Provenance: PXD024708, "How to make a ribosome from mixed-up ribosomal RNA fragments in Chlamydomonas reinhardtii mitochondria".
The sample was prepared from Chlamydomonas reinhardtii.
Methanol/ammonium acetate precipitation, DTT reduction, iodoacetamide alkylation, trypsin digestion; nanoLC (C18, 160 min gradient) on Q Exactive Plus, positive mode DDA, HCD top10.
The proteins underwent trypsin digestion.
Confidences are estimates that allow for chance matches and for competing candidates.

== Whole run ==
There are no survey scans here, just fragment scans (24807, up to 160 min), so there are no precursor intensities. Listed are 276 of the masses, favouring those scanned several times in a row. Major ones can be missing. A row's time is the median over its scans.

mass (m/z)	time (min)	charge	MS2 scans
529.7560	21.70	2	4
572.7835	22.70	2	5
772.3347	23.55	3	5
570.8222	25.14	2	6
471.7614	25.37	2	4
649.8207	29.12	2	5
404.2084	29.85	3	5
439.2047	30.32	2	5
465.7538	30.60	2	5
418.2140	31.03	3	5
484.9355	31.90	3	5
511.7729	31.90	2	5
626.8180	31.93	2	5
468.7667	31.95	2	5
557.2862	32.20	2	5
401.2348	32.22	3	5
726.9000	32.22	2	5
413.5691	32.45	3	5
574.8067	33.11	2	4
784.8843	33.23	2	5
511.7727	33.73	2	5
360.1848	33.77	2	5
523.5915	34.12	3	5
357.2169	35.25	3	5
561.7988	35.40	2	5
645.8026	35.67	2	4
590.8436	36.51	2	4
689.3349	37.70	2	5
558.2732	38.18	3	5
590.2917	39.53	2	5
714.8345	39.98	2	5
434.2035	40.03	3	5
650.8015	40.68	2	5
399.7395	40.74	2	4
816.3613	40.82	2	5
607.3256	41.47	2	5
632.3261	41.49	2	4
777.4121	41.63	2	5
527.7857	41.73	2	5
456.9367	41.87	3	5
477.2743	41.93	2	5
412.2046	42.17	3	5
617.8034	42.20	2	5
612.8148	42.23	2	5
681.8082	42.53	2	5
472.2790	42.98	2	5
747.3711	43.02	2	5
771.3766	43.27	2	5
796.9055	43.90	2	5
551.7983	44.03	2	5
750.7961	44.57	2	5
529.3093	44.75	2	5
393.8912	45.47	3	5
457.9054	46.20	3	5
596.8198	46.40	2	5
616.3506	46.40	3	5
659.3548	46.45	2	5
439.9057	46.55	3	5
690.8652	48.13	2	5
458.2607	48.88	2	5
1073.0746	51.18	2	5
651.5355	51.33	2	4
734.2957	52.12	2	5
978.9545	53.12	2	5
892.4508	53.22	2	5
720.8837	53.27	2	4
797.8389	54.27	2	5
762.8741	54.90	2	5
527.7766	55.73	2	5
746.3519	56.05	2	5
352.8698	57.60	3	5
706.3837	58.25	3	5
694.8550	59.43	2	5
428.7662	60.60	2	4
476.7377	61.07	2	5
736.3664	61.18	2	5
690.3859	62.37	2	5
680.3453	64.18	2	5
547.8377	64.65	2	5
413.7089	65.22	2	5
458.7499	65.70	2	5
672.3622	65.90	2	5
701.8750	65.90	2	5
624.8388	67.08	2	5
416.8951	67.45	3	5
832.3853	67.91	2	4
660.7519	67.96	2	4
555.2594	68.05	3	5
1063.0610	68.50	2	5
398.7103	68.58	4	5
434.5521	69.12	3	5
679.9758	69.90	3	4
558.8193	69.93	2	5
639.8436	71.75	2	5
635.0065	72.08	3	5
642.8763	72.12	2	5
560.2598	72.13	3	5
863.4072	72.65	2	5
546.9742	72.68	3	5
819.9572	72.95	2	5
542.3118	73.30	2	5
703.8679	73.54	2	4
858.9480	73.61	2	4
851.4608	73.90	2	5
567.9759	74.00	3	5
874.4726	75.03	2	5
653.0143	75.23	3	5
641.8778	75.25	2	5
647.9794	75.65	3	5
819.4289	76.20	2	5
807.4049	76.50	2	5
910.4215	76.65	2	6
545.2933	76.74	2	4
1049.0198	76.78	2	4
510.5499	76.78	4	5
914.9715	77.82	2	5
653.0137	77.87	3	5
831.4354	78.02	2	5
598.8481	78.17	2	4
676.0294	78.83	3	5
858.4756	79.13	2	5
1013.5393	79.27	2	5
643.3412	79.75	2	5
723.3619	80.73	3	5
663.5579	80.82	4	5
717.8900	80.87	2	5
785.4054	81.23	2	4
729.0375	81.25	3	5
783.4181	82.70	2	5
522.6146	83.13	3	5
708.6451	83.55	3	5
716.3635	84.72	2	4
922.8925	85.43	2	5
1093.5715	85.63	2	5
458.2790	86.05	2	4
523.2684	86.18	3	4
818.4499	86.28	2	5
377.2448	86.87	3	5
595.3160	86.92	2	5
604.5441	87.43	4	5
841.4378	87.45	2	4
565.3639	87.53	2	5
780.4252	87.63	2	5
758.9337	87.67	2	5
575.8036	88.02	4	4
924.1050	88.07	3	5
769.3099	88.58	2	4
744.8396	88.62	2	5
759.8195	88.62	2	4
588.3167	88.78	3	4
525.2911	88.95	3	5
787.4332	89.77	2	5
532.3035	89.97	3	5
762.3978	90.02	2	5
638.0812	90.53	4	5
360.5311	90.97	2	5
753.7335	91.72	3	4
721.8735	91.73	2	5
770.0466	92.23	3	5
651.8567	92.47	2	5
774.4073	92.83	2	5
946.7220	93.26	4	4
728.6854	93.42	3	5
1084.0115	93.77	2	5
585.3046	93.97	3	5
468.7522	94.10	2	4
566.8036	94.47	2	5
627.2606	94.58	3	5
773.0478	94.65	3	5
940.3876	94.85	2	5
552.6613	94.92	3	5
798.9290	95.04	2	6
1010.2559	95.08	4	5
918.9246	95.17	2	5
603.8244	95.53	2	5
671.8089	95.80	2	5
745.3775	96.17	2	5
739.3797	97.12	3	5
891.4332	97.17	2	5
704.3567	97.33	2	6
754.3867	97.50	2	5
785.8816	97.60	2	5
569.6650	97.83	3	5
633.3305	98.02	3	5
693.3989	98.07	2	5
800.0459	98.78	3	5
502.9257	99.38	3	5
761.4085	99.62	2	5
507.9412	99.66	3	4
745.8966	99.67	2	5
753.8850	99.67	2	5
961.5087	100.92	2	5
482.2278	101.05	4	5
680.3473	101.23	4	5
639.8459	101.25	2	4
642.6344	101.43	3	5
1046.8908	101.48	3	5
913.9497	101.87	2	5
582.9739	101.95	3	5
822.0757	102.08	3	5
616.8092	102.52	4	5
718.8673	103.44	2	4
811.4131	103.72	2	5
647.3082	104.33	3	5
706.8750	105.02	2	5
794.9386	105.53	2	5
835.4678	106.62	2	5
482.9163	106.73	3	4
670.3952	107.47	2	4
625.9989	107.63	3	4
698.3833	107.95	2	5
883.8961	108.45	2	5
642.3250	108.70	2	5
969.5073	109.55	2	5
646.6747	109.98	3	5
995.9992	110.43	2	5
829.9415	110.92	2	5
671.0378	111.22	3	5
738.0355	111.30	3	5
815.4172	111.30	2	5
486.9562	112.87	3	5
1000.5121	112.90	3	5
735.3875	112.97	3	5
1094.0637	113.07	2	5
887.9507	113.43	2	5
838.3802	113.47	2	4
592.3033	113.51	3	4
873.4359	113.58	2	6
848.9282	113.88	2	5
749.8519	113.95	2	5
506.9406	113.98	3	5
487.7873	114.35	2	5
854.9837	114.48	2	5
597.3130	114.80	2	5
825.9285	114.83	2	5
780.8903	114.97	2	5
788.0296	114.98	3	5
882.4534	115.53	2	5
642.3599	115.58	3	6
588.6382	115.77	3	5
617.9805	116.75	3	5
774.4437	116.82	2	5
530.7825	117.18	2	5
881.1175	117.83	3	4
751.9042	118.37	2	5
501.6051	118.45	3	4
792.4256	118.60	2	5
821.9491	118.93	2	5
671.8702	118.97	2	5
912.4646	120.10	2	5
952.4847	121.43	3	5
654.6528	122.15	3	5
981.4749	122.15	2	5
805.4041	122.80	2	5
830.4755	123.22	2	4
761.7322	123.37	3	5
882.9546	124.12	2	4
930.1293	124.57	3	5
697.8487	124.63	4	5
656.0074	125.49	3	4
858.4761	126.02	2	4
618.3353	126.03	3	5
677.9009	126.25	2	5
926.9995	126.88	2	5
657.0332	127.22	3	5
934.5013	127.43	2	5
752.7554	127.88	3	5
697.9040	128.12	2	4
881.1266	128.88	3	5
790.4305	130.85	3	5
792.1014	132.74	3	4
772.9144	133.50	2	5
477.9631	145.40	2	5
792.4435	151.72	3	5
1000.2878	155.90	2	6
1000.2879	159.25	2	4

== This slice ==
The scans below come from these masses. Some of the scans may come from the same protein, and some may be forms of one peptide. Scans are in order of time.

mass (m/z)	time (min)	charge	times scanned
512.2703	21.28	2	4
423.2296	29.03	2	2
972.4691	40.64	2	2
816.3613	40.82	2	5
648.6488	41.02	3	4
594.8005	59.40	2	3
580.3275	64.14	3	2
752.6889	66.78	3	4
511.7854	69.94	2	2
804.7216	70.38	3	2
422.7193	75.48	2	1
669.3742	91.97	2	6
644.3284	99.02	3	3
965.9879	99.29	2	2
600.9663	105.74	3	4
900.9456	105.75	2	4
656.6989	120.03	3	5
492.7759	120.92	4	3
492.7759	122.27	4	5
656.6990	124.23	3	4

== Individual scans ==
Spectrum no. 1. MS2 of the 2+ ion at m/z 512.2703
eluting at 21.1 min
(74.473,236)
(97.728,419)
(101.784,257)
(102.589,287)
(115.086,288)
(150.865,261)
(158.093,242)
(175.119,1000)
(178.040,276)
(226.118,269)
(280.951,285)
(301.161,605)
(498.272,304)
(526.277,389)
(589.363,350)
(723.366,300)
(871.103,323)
Assignments: 175.119 -> y1+, 498.272 -> y4+, 723.366 -> y6+, 301.161 -> b3+, 526.277 -> b5+, 158.093 -> y1-NH3+, 226.118 -> internal PQ
Call: SGRPQPPER, tentative

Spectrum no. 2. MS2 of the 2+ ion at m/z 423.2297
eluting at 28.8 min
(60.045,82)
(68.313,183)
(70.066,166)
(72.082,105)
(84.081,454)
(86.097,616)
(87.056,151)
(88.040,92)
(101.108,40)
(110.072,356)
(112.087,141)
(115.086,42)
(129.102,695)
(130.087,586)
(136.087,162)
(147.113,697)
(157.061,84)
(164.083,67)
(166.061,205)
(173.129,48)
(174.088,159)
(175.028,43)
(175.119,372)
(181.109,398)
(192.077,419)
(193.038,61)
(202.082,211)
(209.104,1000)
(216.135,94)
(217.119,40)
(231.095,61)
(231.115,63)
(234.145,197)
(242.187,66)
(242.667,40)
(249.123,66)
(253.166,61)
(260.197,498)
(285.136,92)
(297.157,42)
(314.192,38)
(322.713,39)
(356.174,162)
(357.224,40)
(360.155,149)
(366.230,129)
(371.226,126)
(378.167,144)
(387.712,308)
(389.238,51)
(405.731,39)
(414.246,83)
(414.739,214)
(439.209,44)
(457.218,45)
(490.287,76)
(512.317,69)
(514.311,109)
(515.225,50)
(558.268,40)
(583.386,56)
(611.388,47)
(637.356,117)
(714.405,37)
Assignments: 147.113 -> y1+, 260.197 -> y2+, 389.238 -> y3+, 490.287 -> y4+, 637.356 -> y5+, 387.712 -> y6++, 209.104 -> b2+, 356.174 -> b3+, 457.218 -> b4+, 129.102 -> y1-H2O+, 130.087 -> y1-NH3+, 242.187 -> y2-H2O+, 371.226 -> y3-H2O+, 439.209 -> b4-H2O+, 181.109 -> a2+, 231.115 -> internal FT-H2O, 249.123 -> internal FT, 285.136 -> internal HF, 360.155 -> internal FTE-H2O, 378.167 -> internal FTE, 515.225 -> internal HFTE, 84.081 -> immonium K-NH3, 86.097 -> immonium L/I, 101.108 -> immonium K, 110.072 -> immonium H
Call: AHFTEIK, confident

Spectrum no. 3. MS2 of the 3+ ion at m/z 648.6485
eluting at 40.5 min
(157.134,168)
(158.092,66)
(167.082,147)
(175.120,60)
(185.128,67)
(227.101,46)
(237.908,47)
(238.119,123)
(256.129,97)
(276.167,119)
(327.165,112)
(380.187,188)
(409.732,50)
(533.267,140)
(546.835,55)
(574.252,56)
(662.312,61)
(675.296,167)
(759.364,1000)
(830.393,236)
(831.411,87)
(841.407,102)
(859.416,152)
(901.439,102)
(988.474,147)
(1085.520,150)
Assignments: 175.120 -> y1+, 276.167 -> y2+, 533.267 -> y4+, 662.312 -> y5+, 759.364 -> y6+, 380.187 -> y6++, 830.393 -> y7+, 901.439 -> y8+, 988.474 -> y9+, 1085.520 -> y10+, 185.128 -> b2+, 859.416 -> b9+, 158.092 -> y1-NH3+, 841.407 -> b9-H2O+, 157.134 -> a2+, 227.101 -> internal PE, 238.119 -> internal PSA-H2O, 256.129 -> internal PSA, 327.165 -> internal PSAA
Call: AIKGSADDTPSAAPEQETR, confident

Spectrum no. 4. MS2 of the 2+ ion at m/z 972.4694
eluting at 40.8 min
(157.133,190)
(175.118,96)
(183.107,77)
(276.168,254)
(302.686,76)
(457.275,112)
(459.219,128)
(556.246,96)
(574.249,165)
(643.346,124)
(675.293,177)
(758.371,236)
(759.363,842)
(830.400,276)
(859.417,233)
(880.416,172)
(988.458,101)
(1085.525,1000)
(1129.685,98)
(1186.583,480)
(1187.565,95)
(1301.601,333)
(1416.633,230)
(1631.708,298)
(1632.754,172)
Same neutral mass as scan 3, at another charge and at about the same time. Shared peaks include that scan's b9+, y1+, y2+, y6+, y7+, y9+ and y10+.
Assignments: 175.118 -> y1+, 276.168 -> y2+, 759.363 -> y6+, 830.400 -> y7+, 988.458 -> y9+, 1085.525 -> y10+, 1186.583 -> y11+, 1301.601 -> y12+, 1416.633 -> y13+, 1631.708 -> y16+, 880.416 -> y17++, 457.275 -> b5+, 643.346 -> b7+, 758.371 -> b8+, 859.417 -> b9+, 157.133 -> a2+
Call: AIKGSADDTPSAAPEQETR, confident

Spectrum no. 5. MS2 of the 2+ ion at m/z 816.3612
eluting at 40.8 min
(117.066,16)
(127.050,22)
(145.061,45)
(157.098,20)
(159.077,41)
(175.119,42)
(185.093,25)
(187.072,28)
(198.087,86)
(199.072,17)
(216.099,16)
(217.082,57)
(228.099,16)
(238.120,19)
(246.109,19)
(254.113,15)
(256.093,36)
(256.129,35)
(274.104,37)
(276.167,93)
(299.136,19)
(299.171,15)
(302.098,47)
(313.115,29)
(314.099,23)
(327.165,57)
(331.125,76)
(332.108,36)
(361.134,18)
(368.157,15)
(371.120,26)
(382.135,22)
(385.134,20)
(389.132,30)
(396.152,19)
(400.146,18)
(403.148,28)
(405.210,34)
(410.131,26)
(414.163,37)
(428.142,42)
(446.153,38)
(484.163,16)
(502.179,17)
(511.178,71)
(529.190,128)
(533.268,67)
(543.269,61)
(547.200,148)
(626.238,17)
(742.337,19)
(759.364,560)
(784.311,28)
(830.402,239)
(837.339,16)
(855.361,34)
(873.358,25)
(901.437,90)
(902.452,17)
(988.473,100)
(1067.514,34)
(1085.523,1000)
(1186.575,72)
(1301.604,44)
Against scan 3, the neutral mass is about 312.22 Da lighter. Shared peaks include scan 3's y1+, y2+, y4+, y6+, y7+, y8+, y9+ and y10+. Shifted by that mass: scan 3's b9+ to 547.200 (b6+ here).
Assignments: 175.119 -> y1+, 276.167 -> y2+, 405.210 -> y3+, 533.268 -> y4+, 759.364 -> y6+, 830.402 -> y7+, 901.437 -> y8+, 988.473 -> y9+, 1085.523 -> y10+, 543.269 -> y10++, 1186.575 -> y11+, 1301.604 -> y12+, 145.061 -> b2+, 216.099 -> b3+, 331.125 -> b4+, 446.153 -> b5+, 547.200 -> b6+, 873.358 -> b10+, 742.337 -> y6-NH3+, 1067.514 -> y10-H2O+, 127.050 -> b2-H2O+, 198.087 -> b3-H2O+, 313.115 -> b4-H2O+, 428.142 -> b5-H2O+, 529.190 -> b6-H2O+, 626.238 -> b7-H2O+, 784.311 -> b9-H2O+, 117.066 -> a2+, 157.098 -> internal PS-CO, 159.077 -> internal SA, 185.093 -> internal PS, 187.072 -> internal AD, 199.072 -> internal DT-H2O, 217.082 -> internal DT, 238.120 -> internal PSA-H2O, 256.093 -> internal SAD-H2O, 256.129 -> internal PSA, 274.104 -> internal SAD, 302.098 -> internal ADD, 314.099 -> internal DDT-H2O, 327.165 -> internal PSAA, 332.108 -> internal DDT, 389.132 -> internal SADD, 403.148 -> internal ADDT
Call: GSADDTPSAAPEQETR, confident

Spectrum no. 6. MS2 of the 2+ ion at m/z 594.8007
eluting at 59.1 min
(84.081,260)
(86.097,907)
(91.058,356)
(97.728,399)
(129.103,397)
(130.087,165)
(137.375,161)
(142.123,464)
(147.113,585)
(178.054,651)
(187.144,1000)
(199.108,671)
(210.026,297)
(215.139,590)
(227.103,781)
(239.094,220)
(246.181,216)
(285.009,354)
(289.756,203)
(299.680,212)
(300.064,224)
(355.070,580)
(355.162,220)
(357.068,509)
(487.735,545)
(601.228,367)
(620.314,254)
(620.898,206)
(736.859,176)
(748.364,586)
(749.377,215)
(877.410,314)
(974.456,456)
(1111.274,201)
Assignments: 147.113 -> y1+, 246.181 -> y2+, 620.314 -> y5+, 748.364 -> y6+, 877.410 -> y7+, 974.456 -> y8+, 487.735 -> y8++, 215.139 -> b2+, 129.103 -> y1-H2O+, 130.087 -> y1-NH3+, 187.144 -> a2+, 199.108 -> internal TP, 227.103 -> internal PE, 355.162 -> internal PEQ, 601.228 -> internal PEQMD, 84.081 -> immonium K-NH3, 86.097 -> immonium L/I
Call: LTPEQMDQVK, confident

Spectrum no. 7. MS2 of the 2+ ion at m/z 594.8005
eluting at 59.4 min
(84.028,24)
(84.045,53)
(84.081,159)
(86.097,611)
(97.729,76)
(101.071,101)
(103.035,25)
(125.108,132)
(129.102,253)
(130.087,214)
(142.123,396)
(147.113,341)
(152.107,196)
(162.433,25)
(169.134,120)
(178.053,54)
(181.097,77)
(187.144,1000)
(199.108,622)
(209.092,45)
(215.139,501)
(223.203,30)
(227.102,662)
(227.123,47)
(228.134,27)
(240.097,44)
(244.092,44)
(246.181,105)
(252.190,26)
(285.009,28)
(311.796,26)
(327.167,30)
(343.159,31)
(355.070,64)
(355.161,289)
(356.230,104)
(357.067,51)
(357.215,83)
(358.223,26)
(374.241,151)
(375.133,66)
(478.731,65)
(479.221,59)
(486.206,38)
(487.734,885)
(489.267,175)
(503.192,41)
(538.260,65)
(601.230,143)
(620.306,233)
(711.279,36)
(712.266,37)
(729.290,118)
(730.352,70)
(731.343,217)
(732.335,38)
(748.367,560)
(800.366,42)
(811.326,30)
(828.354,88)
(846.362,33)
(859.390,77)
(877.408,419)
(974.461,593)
Same precursor as scan 6 and at about the same time. Recurring here: scan 6's b2+, y1+, y2+, y5+, y6+, y7+, y8+ and y8++.
Assignments: 147.113 -> y1+, 246.181 -> y2+, 374.241 -> y3+, 489.267 -> y4+, 620.306 -> y5+, 748.367 -> y6+, 877.408 -> y7+, 974.461 -> y8+, 487.734 -> y8++, 538.260 -> y9++, 215.139 -> b2+, 129.102 -> y1-H2O+, 130.087 -> y1-NH3+, 356.230 -> y3-H2O+, 357.215 -> y3-NH3+, 730.352 -> y6-H2O+, 731.343 -> y6-NH3+, 859.390 -> y7-H2O+, 478.731 -> y8-H2O++, 479.221 -> y8-NH3++, 187.144 -> a2+, 181.097 -> internal TP-H2O, 199.108 -> internal TP, 209.092 -> internal PE-H2O, 227.102 -> internal PE, 228.134 -> internal QV, 244.092 -> internal DQ, 343.159 -> internal DQV, 355.161 -> internal PEQ, 375.133 -> internal QMD, 503.192 -> internal QMDQ, 601.230 -> internal PEQMD, 729.290 -> internal PEQMDQ, 84.045 -> immonium E-H2O, 84.081 -> immonium K-NH3, 86.097 -> immonium L/I, 101.071 -> immonium Q
Call: LTPEQMDQVK, confident

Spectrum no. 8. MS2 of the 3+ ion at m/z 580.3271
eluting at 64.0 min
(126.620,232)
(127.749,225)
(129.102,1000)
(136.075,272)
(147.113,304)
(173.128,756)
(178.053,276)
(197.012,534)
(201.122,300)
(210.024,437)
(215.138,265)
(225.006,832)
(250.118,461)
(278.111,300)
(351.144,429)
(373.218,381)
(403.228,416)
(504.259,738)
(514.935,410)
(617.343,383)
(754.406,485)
Assignments: nothing assigned
Call: none found

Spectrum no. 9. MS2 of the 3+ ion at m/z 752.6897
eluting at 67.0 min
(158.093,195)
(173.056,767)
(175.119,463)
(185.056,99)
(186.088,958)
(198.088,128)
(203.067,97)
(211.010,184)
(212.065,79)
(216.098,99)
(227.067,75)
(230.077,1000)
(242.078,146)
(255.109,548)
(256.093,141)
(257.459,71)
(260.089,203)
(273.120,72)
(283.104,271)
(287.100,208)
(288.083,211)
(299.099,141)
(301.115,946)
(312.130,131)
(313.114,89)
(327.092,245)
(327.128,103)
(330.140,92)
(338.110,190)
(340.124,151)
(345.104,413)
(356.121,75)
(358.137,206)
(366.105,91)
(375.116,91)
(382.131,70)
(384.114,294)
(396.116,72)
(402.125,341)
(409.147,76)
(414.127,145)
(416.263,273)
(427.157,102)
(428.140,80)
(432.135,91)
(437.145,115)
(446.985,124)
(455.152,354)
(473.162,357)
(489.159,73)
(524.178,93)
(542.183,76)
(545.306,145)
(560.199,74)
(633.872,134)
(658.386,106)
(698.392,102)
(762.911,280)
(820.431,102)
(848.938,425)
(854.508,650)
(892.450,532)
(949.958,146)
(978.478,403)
Assignments: 175.119 -> y1+, 416.263 -> y3+, 545.306 -> y4+, 658.386 -> y5+, 854.508 -> y7+, 633.872 -> y10++, 698.392 -> y11++, 762.911 -> y12++, 820.431 -> y13++, 848.938 -> y14++, 892.450 -> y15++, 949.958 -> y16++, 978.478 -> y17++, 186.088 -> b3+, 301.115 -> b4+, 358.137 -> b5+, 473.162 -> b6+, 560.199 -> b7+, 283.104 -> b4-H2O+, 340.124 -> b5-H2O+, 455.152 -> b6-H2O+, 542.183 -> b7-H2O+, 158.093 -> a3+, 273.120 -> a4+, 330.140 -> a5+, 173.056 -> internal GD, 185.056 -> internal DS-H2O, 203.067 -> internal DS, 230.077 -> internal GGD, 242.078 -> internal GDS-H2O, 260.089 -> internal GDS, 287.100 -> internal GGDG, 288.083 -> internal DGD, 345.104 -> internal GDGD, 375.116 -> internal DGDS
Call: AGGDGDSGDEEQQRPVIEQIR, confident

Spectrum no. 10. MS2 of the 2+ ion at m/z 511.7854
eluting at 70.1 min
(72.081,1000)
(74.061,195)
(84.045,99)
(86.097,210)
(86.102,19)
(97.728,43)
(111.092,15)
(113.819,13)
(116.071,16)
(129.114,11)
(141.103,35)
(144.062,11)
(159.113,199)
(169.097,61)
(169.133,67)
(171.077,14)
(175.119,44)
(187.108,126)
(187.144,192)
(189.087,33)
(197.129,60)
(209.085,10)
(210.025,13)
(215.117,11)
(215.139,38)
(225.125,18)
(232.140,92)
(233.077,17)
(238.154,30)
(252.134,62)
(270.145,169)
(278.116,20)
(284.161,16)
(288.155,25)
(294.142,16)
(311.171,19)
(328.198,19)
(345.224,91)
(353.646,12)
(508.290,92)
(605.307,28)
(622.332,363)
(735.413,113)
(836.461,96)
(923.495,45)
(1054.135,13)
Assignments: 175.119 -> y1+, 232.140 -> y2+, 345.224 -> y3+, 508.290 -> y4+, 622.332 -> y5+, 735.413 -> y6+, 836.461 -> y7+, 923.495 -> y8+, 187.108 -> b2+, 288.155 -> b3+, 215.117 -> y2-NH3+, 328.198 -> y3-NH3+, 605.307 -> y5-NH3+, 169.097 -> b2-H2O+, 270.145 -> b3-H2O+, 159.113 -> a2+, 171.077 -> internal ST-H2O, 187.144 -> internal TI-CO, 189.087 -> internal ST, 197.129 -> internal TI-H2O, 215.139 -> internal TI, 278.116 -> internal NY, 72.081 -> immonium V, 74.061 -> immonium T, 86.097 -> immonium L/I, 129.114 -> immonium R
Call: VSTINYLGR, confident

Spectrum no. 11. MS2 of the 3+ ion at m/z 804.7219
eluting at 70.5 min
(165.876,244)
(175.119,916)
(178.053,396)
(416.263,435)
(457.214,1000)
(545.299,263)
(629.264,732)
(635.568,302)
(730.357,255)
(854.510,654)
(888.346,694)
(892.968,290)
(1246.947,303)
Against scan 9, the neutral mass is about 156.10 Da heavier. Recurring here: scan 9's y1+, y3+ and y7+. Shifted by that mass: that scan's b4+ to 457.214 (b5+ here), b6+ to 629.264 (b7+ here).
Assignments: 175.119 -> y1+, 416.263 -> y3+, 854.510 -> y7+, 457.214 -> b5+, 629.264 -> b7+, 888.346 -> b10+
Call: RAGGDGDSGDEEQQRPVIEQIR, fairly confident

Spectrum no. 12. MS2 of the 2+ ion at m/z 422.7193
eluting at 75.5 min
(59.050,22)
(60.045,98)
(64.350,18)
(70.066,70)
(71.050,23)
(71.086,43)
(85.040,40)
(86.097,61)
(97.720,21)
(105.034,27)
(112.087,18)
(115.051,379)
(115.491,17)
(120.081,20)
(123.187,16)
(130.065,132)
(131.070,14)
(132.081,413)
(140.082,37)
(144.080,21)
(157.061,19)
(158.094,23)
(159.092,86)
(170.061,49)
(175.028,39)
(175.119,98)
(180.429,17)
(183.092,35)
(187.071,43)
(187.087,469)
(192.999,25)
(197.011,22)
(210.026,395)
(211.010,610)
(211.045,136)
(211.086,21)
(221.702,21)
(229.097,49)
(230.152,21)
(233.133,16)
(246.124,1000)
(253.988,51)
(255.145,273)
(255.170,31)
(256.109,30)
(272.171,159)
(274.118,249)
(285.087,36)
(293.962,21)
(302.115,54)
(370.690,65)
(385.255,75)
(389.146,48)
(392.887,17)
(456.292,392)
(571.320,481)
Assignments: 175.119 -> y1+, 272.171 -> y2+, 385.255 -> y3+, 456.292 -> y4+, 571.320 -> y5+, 274.118 -> b2+, 389.146 -> b3+, 158.094 -> y1-NH3+, 255.145 -> y2-NH3+, 370.690 -> y6-NH3++, 256.109 -> b2-H2O+, 60.045 -> a1+, 246.124 -> a2+, 187.071 -> internal DA, 302.115 -> internal WD, 70.066 -> immonium P, 86.097 -> immonium L/I, 112.087 -> immonium R-NH3, 159.092 -> immonium W
Call: SWDALPR, confident

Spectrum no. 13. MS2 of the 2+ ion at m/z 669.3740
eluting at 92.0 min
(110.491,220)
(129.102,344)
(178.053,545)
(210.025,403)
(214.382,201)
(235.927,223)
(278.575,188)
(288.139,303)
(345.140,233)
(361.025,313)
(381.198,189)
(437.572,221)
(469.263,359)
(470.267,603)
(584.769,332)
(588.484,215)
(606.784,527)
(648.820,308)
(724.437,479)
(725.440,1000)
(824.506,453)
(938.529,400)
Assignments: nothing assigned
Call: not identified

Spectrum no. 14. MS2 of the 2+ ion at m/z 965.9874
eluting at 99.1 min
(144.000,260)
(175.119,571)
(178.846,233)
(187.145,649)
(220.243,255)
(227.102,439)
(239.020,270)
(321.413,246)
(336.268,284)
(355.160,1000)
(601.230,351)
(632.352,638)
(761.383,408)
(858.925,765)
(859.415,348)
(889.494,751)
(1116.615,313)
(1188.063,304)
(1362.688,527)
Relative to scan 6, the neutral mass is about 742.37 Da heavier. Shifted by that mass, divided by the ion's charge: scan 6's y1+ to 889.494 (y7+ here), y5+ to 1362.688 (y11+ here), y8++ to 858.925 (y14++ here).
Assignments: 175.119 -> y1+, 632.352 -> y5+, 761.383 -> y6+, 889.494 -> y7+, 1116.615 -> y9+, 1362.688 -> y11+, 858.925 -> y14++, 187.145 -> a2+, 227.102 -> internal PE, 355.160 -> internal PEQ, 601.230 -> internal PEQMD
Call: LTPEQMDQVKETGWLR, fairly confident

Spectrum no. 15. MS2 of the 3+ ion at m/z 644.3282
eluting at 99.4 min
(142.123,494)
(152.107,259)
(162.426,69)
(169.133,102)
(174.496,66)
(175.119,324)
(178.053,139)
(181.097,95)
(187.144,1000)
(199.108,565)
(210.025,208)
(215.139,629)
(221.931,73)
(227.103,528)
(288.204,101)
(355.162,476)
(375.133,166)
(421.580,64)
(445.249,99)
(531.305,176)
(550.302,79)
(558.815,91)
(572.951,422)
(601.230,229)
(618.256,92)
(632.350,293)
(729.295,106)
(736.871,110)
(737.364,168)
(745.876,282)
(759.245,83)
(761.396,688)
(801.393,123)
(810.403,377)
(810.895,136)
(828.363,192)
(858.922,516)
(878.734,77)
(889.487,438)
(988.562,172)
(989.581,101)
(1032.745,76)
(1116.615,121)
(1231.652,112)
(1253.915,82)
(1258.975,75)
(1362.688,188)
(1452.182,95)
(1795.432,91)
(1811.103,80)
Same neutral mass as scan 14, at another charge and at about the same time. Recurring here: scan 14's y1+, y5+, y6+, y7+, y9+, y11+ and y14++.
Assignments: 175.119 -> y1+, 288.204 -> y2+, 531.305 -> y4+, 632.350 -> y5+, 761.396 -> y6+, 889.487 -> y7+, 445.249 -> y7++, 988.562 -> y8+, 1116.615 -> y9+, 558.815 -> y9++, 1231.652 -> y10+, 1362.688 -> y11+, 745.876 -> y12++, 810.403 -> y13++, 858.922 -> y14++, 572.951 -> y14+++, 215.139 -> b2+, 550.302 -> y9-NH3++, 736.871 -> y12-H2O++, 737.364 -> y12-NH3++, 801.393 -> y13-H2O++, 187.144 -> a2+, 181.097 -> internal TP-H2O, 199.108 -> internal TP, 227.103 -> internal PE, 355.162 -> internal PEQ, 375.133 -> internal QMD, 601.230 -> internal PEQMD
Call: LTPEQMDQVKETGWLR, confident

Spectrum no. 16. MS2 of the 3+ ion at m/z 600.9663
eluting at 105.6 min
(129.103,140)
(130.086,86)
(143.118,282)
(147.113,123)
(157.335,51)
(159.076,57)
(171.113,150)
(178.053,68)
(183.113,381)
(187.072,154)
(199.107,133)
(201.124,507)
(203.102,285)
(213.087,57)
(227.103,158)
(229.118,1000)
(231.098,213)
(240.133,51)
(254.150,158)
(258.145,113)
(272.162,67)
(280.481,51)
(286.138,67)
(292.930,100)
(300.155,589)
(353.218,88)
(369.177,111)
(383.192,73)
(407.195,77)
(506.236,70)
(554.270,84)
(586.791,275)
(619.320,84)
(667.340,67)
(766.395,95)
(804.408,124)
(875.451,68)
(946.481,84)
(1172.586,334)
Assignments: 147.113 -> y1+, 407.195 -> y3+, 554.270 -> y4+, 667.340 -> y5+, 804.408 -> y6+, 875.451 -> y7+, 946.481 -> y8+, 1172.586 -> y10+, 586.791 -> y10++, 229.118 -> b2+, 300.155 -> b3+, 129.103 -> y1-H2O+, 130.086 -> y1-NH3+, 258.145 -> y2-H2O+, 201.124 -> a2+, 272.162 -> a3+, 143.118 -> internal AV-CO, 159.076 -> internal DA-CO, 171.113 -> internal AV, 187.072 -> internal DA, 199.107 -> internal EP-CO, 203.102 -> internal TE-CO, 213.087 -> internal TE-H2O, 227.103 -> internal EP, 231.098 -> internal TE, 286.138 -> internal DAV, 369.177 -> internal PEAA, 506.236 -> internal PEAAH, 619.320 -> internal PEAAHL
Call: LDAVTEPEAAHLFMEK, confident

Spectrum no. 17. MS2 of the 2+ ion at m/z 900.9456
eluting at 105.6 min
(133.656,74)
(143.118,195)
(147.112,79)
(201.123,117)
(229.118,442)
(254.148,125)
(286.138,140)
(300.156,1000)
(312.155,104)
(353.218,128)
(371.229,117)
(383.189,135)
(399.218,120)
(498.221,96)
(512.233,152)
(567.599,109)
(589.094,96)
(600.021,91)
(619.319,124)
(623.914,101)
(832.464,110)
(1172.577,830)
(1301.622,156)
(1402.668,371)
Same neutral mass as scan 16, in a different charge state and at about the same time. The peaks in common include that scan's b2+, b3+, y1+ and y10+.
Assignments: 147.112 -> y1+, 1172.577 -> y10+, 1301.622 -> y11+, 1402.668 -> y12+, 229.118 -> b2+, 300.156 -> b3+, 399.218 -> b4+, 201.123 -> a2+, 371.229 -> a4+, 286.138 -> internal DAV, 619.319 -> internal PEAAHL
Call: LDAVTEPEAAHLFMEK, fairly confident

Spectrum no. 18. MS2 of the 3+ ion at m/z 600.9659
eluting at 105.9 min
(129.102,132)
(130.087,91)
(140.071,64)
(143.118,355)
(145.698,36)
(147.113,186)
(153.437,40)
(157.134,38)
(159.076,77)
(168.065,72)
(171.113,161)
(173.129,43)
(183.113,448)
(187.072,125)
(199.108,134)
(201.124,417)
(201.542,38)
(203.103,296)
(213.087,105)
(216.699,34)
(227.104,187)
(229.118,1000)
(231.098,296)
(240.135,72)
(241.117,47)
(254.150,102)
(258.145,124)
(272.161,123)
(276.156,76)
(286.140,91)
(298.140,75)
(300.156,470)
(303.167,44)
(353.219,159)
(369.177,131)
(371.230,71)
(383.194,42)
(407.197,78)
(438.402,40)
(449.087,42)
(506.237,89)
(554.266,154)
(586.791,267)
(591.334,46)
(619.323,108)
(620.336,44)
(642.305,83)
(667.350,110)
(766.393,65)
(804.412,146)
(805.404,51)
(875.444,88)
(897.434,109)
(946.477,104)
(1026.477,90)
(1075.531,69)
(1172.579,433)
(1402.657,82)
Same neutral mass as scan 17, in a different charge state and at about the same time. Shared peaks include scan 17's b2+, b3+, y1+, y10+ and y12+.
Assignments: 147.113 -> y1+, 276.156 -> y2+, 407.197 -> y3+, 554.266 -> y4+, 667.350 -> y5+, 804.412 -> y6+, 875.444 -> y7+, 946.477 -> y8+, 1075.531 -> y9+, 1172.579 -> y10+, 586.791 -> y10++, 1402.657 -> y12+, 229.118 -> b2+, 300.156 -> b3+, 129.102 -> y1-H2O+, 130.087 -> y1-NH3+, 258.145 -> y2-H2O+, 642.305 -> y11-H2O++, 201.124 -> a2+, 272.161 -> a3+, 143.118 -> internal AV-CO, 159.076 -> internal DA-CO, 171.113 -> internal AV, 187.072 -> internal DA, 199.108 -> internal EP-CO, 203.103 -> internal TE-CO, 213.087 -> internal TE-H2O, 227.104 -> internal EP, 231.098 -> internal TE, 286.140 -> internal DAV, 298.140 -> internal PEA, 369.177 -> internal PEAA, 506.237 -> internal PEAAH, 619.323 -> internal PEAAHL
Call: LDAVTEPEAAHLFMEK, confident

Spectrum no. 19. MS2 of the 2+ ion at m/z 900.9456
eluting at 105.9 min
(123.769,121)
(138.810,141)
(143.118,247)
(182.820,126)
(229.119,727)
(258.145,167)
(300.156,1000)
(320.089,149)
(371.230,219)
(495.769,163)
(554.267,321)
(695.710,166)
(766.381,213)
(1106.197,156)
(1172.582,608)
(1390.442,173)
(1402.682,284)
Same precursor as scan 17 and at about the same time. Recurring here: that scan's b2+, b3+, y10+ and y12+.
Assignments: 554.267 -> y4+, 1172.582 -> y10+, 1402.682 -> y12+, 229.119 -> b2+, 300.156 -> b3+, 258.145 -> y2-H2O+
Call: LDAVTEPEAAHLFMEK, fairly confident

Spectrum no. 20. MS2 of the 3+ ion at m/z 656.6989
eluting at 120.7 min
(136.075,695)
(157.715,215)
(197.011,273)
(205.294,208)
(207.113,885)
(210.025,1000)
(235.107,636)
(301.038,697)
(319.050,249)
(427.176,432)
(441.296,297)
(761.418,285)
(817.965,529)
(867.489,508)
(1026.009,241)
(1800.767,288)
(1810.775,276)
Assignments: 761.418 -> y13++, 817.965 -> y14++, 867.489 -> y15++, 235.107 -> b2+, 207.113 -> a2+, 136.075 -> immonium Y
Call: AYVIFRPPAGQEHLLTR, tentative

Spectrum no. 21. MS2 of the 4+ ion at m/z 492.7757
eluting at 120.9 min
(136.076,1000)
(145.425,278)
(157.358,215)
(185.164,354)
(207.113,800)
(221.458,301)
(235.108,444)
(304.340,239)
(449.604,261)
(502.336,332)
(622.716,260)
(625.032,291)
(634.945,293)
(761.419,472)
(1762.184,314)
Assignments: 502.336 -> y4+, 761.419 -> y13++, 235.108 -> b2+, 207.113 -> a2+, 136.076 -> immonium Y
Call: AYVIFRPPAGQEHLLTR, tentative

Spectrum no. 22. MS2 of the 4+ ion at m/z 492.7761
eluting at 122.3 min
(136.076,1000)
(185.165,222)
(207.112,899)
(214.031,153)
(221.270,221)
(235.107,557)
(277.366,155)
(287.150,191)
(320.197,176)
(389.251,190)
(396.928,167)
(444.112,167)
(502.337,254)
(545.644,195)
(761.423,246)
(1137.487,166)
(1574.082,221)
Assignments: 389.251 -> y3+, 502.337 -> y4+, 320.197 -> y5++, 761.423 -> y13++, 545.644 -> y14+++, 235.107 -> b2+, 207.112 -> a2+, 136.076 -> immonium Y
Call: AYVIFRPPAGQEHLLTR, fairly confident

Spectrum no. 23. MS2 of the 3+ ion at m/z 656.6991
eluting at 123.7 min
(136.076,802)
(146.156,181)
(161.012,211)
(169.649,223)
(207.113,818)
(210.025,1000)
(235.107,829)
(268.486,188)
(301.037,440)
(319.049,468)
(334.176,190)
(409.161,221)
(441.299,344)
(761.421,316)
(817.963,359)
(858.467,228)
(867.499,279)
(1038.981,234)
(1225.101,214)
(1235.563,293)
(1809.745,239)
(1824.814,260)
Assignments: 761.421 -> y13++, 817.963 -> y14++, 867.499 -> y15++, 235.107 -> b2+, 334.176 -> b3+, 207.113 -> a2+, 136.076 -> immonium Y
Call: AYVIFRPPAGQEHLLTR, tentative

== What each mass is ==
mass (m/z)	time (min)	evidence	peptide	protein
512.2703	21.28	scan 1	SGRPQPPER (uncertain)	MRPL23, if the peptide is right
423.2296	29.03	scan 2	AHFTEIK	Uncharacterized protein (A0A2K3DYN2)
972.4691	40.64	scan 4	AIKGSADDTPSAAPEQETR	MRPL23
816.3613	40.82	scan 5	GSADDTPSAAPEQETR	MRPL23
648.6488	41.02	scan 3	AIKGSADDTPSAAPEQETR	MRPL23
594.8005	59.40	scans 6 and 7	LTPEQMDQVK	MRPL23
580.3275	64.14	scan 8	no label	-
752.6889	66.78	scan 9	AGGDGDSGDEEQQRPVIEQIR	MRPL23
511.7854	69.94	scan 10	VSTINYLGR	MRPL23
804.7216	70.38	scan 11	RAGGDGDSGDEEQQRPVIEQIR	MRPL23
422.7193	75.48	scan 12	SWDALPR	Uncharacterized protein (A0A2K3DYN2)
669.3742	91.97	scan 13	no label	-
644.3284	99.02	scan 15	LTPEQMDQVKETGWLR	MRPL23
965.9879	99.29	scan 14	LTPEQMDQVKETGWLR	MRPL23
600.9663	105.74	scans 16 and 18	LDAVTEPEAAHLFMEK	Uncharacterized protein (A0A2K3DYN2)
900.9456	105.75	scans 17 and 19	LDAVTEPEAAHLFMEK	Uncharacterized protein (A0A2K3DYN2)
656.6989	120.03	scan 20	AYVIFRPPAGQEHLLTR (uncertain)	MRPL23, if the peptide is right
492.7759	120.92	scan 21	AYVIFRPPAGQEHLLTR (uncertain)	MRPL23, if the peptide is right
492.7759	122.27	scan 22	AYVIFRPPAGQEHLLTR	MRPL23
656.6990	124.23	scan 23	AYVIFRPPAGQEHLLTR (uncertain)	MRPL23, if the peptide is right

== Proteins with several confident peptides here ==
- Scans 2, 12, 16, 17, 18 and 19: 3 peptides of Uncharacterized protein (CHLRE_03g196150v5, A0A2K3DYN2). These scans cover residues 8-14, 75-90 and 139-145 of its 216 residues.
- Scans 3, 4, 5, 6, 7, 9, 10, 11, 14, 15 and 22: 8 peptides of Large ribosomal subunit protein uL23c (MRPL23, A0ABF7PHG0). These scans cover residues 16-34, 68-83, 113-121, 143-159 and 162-183 of its 226 residues. Scans 1, 20, 21 and 23 may belong here too.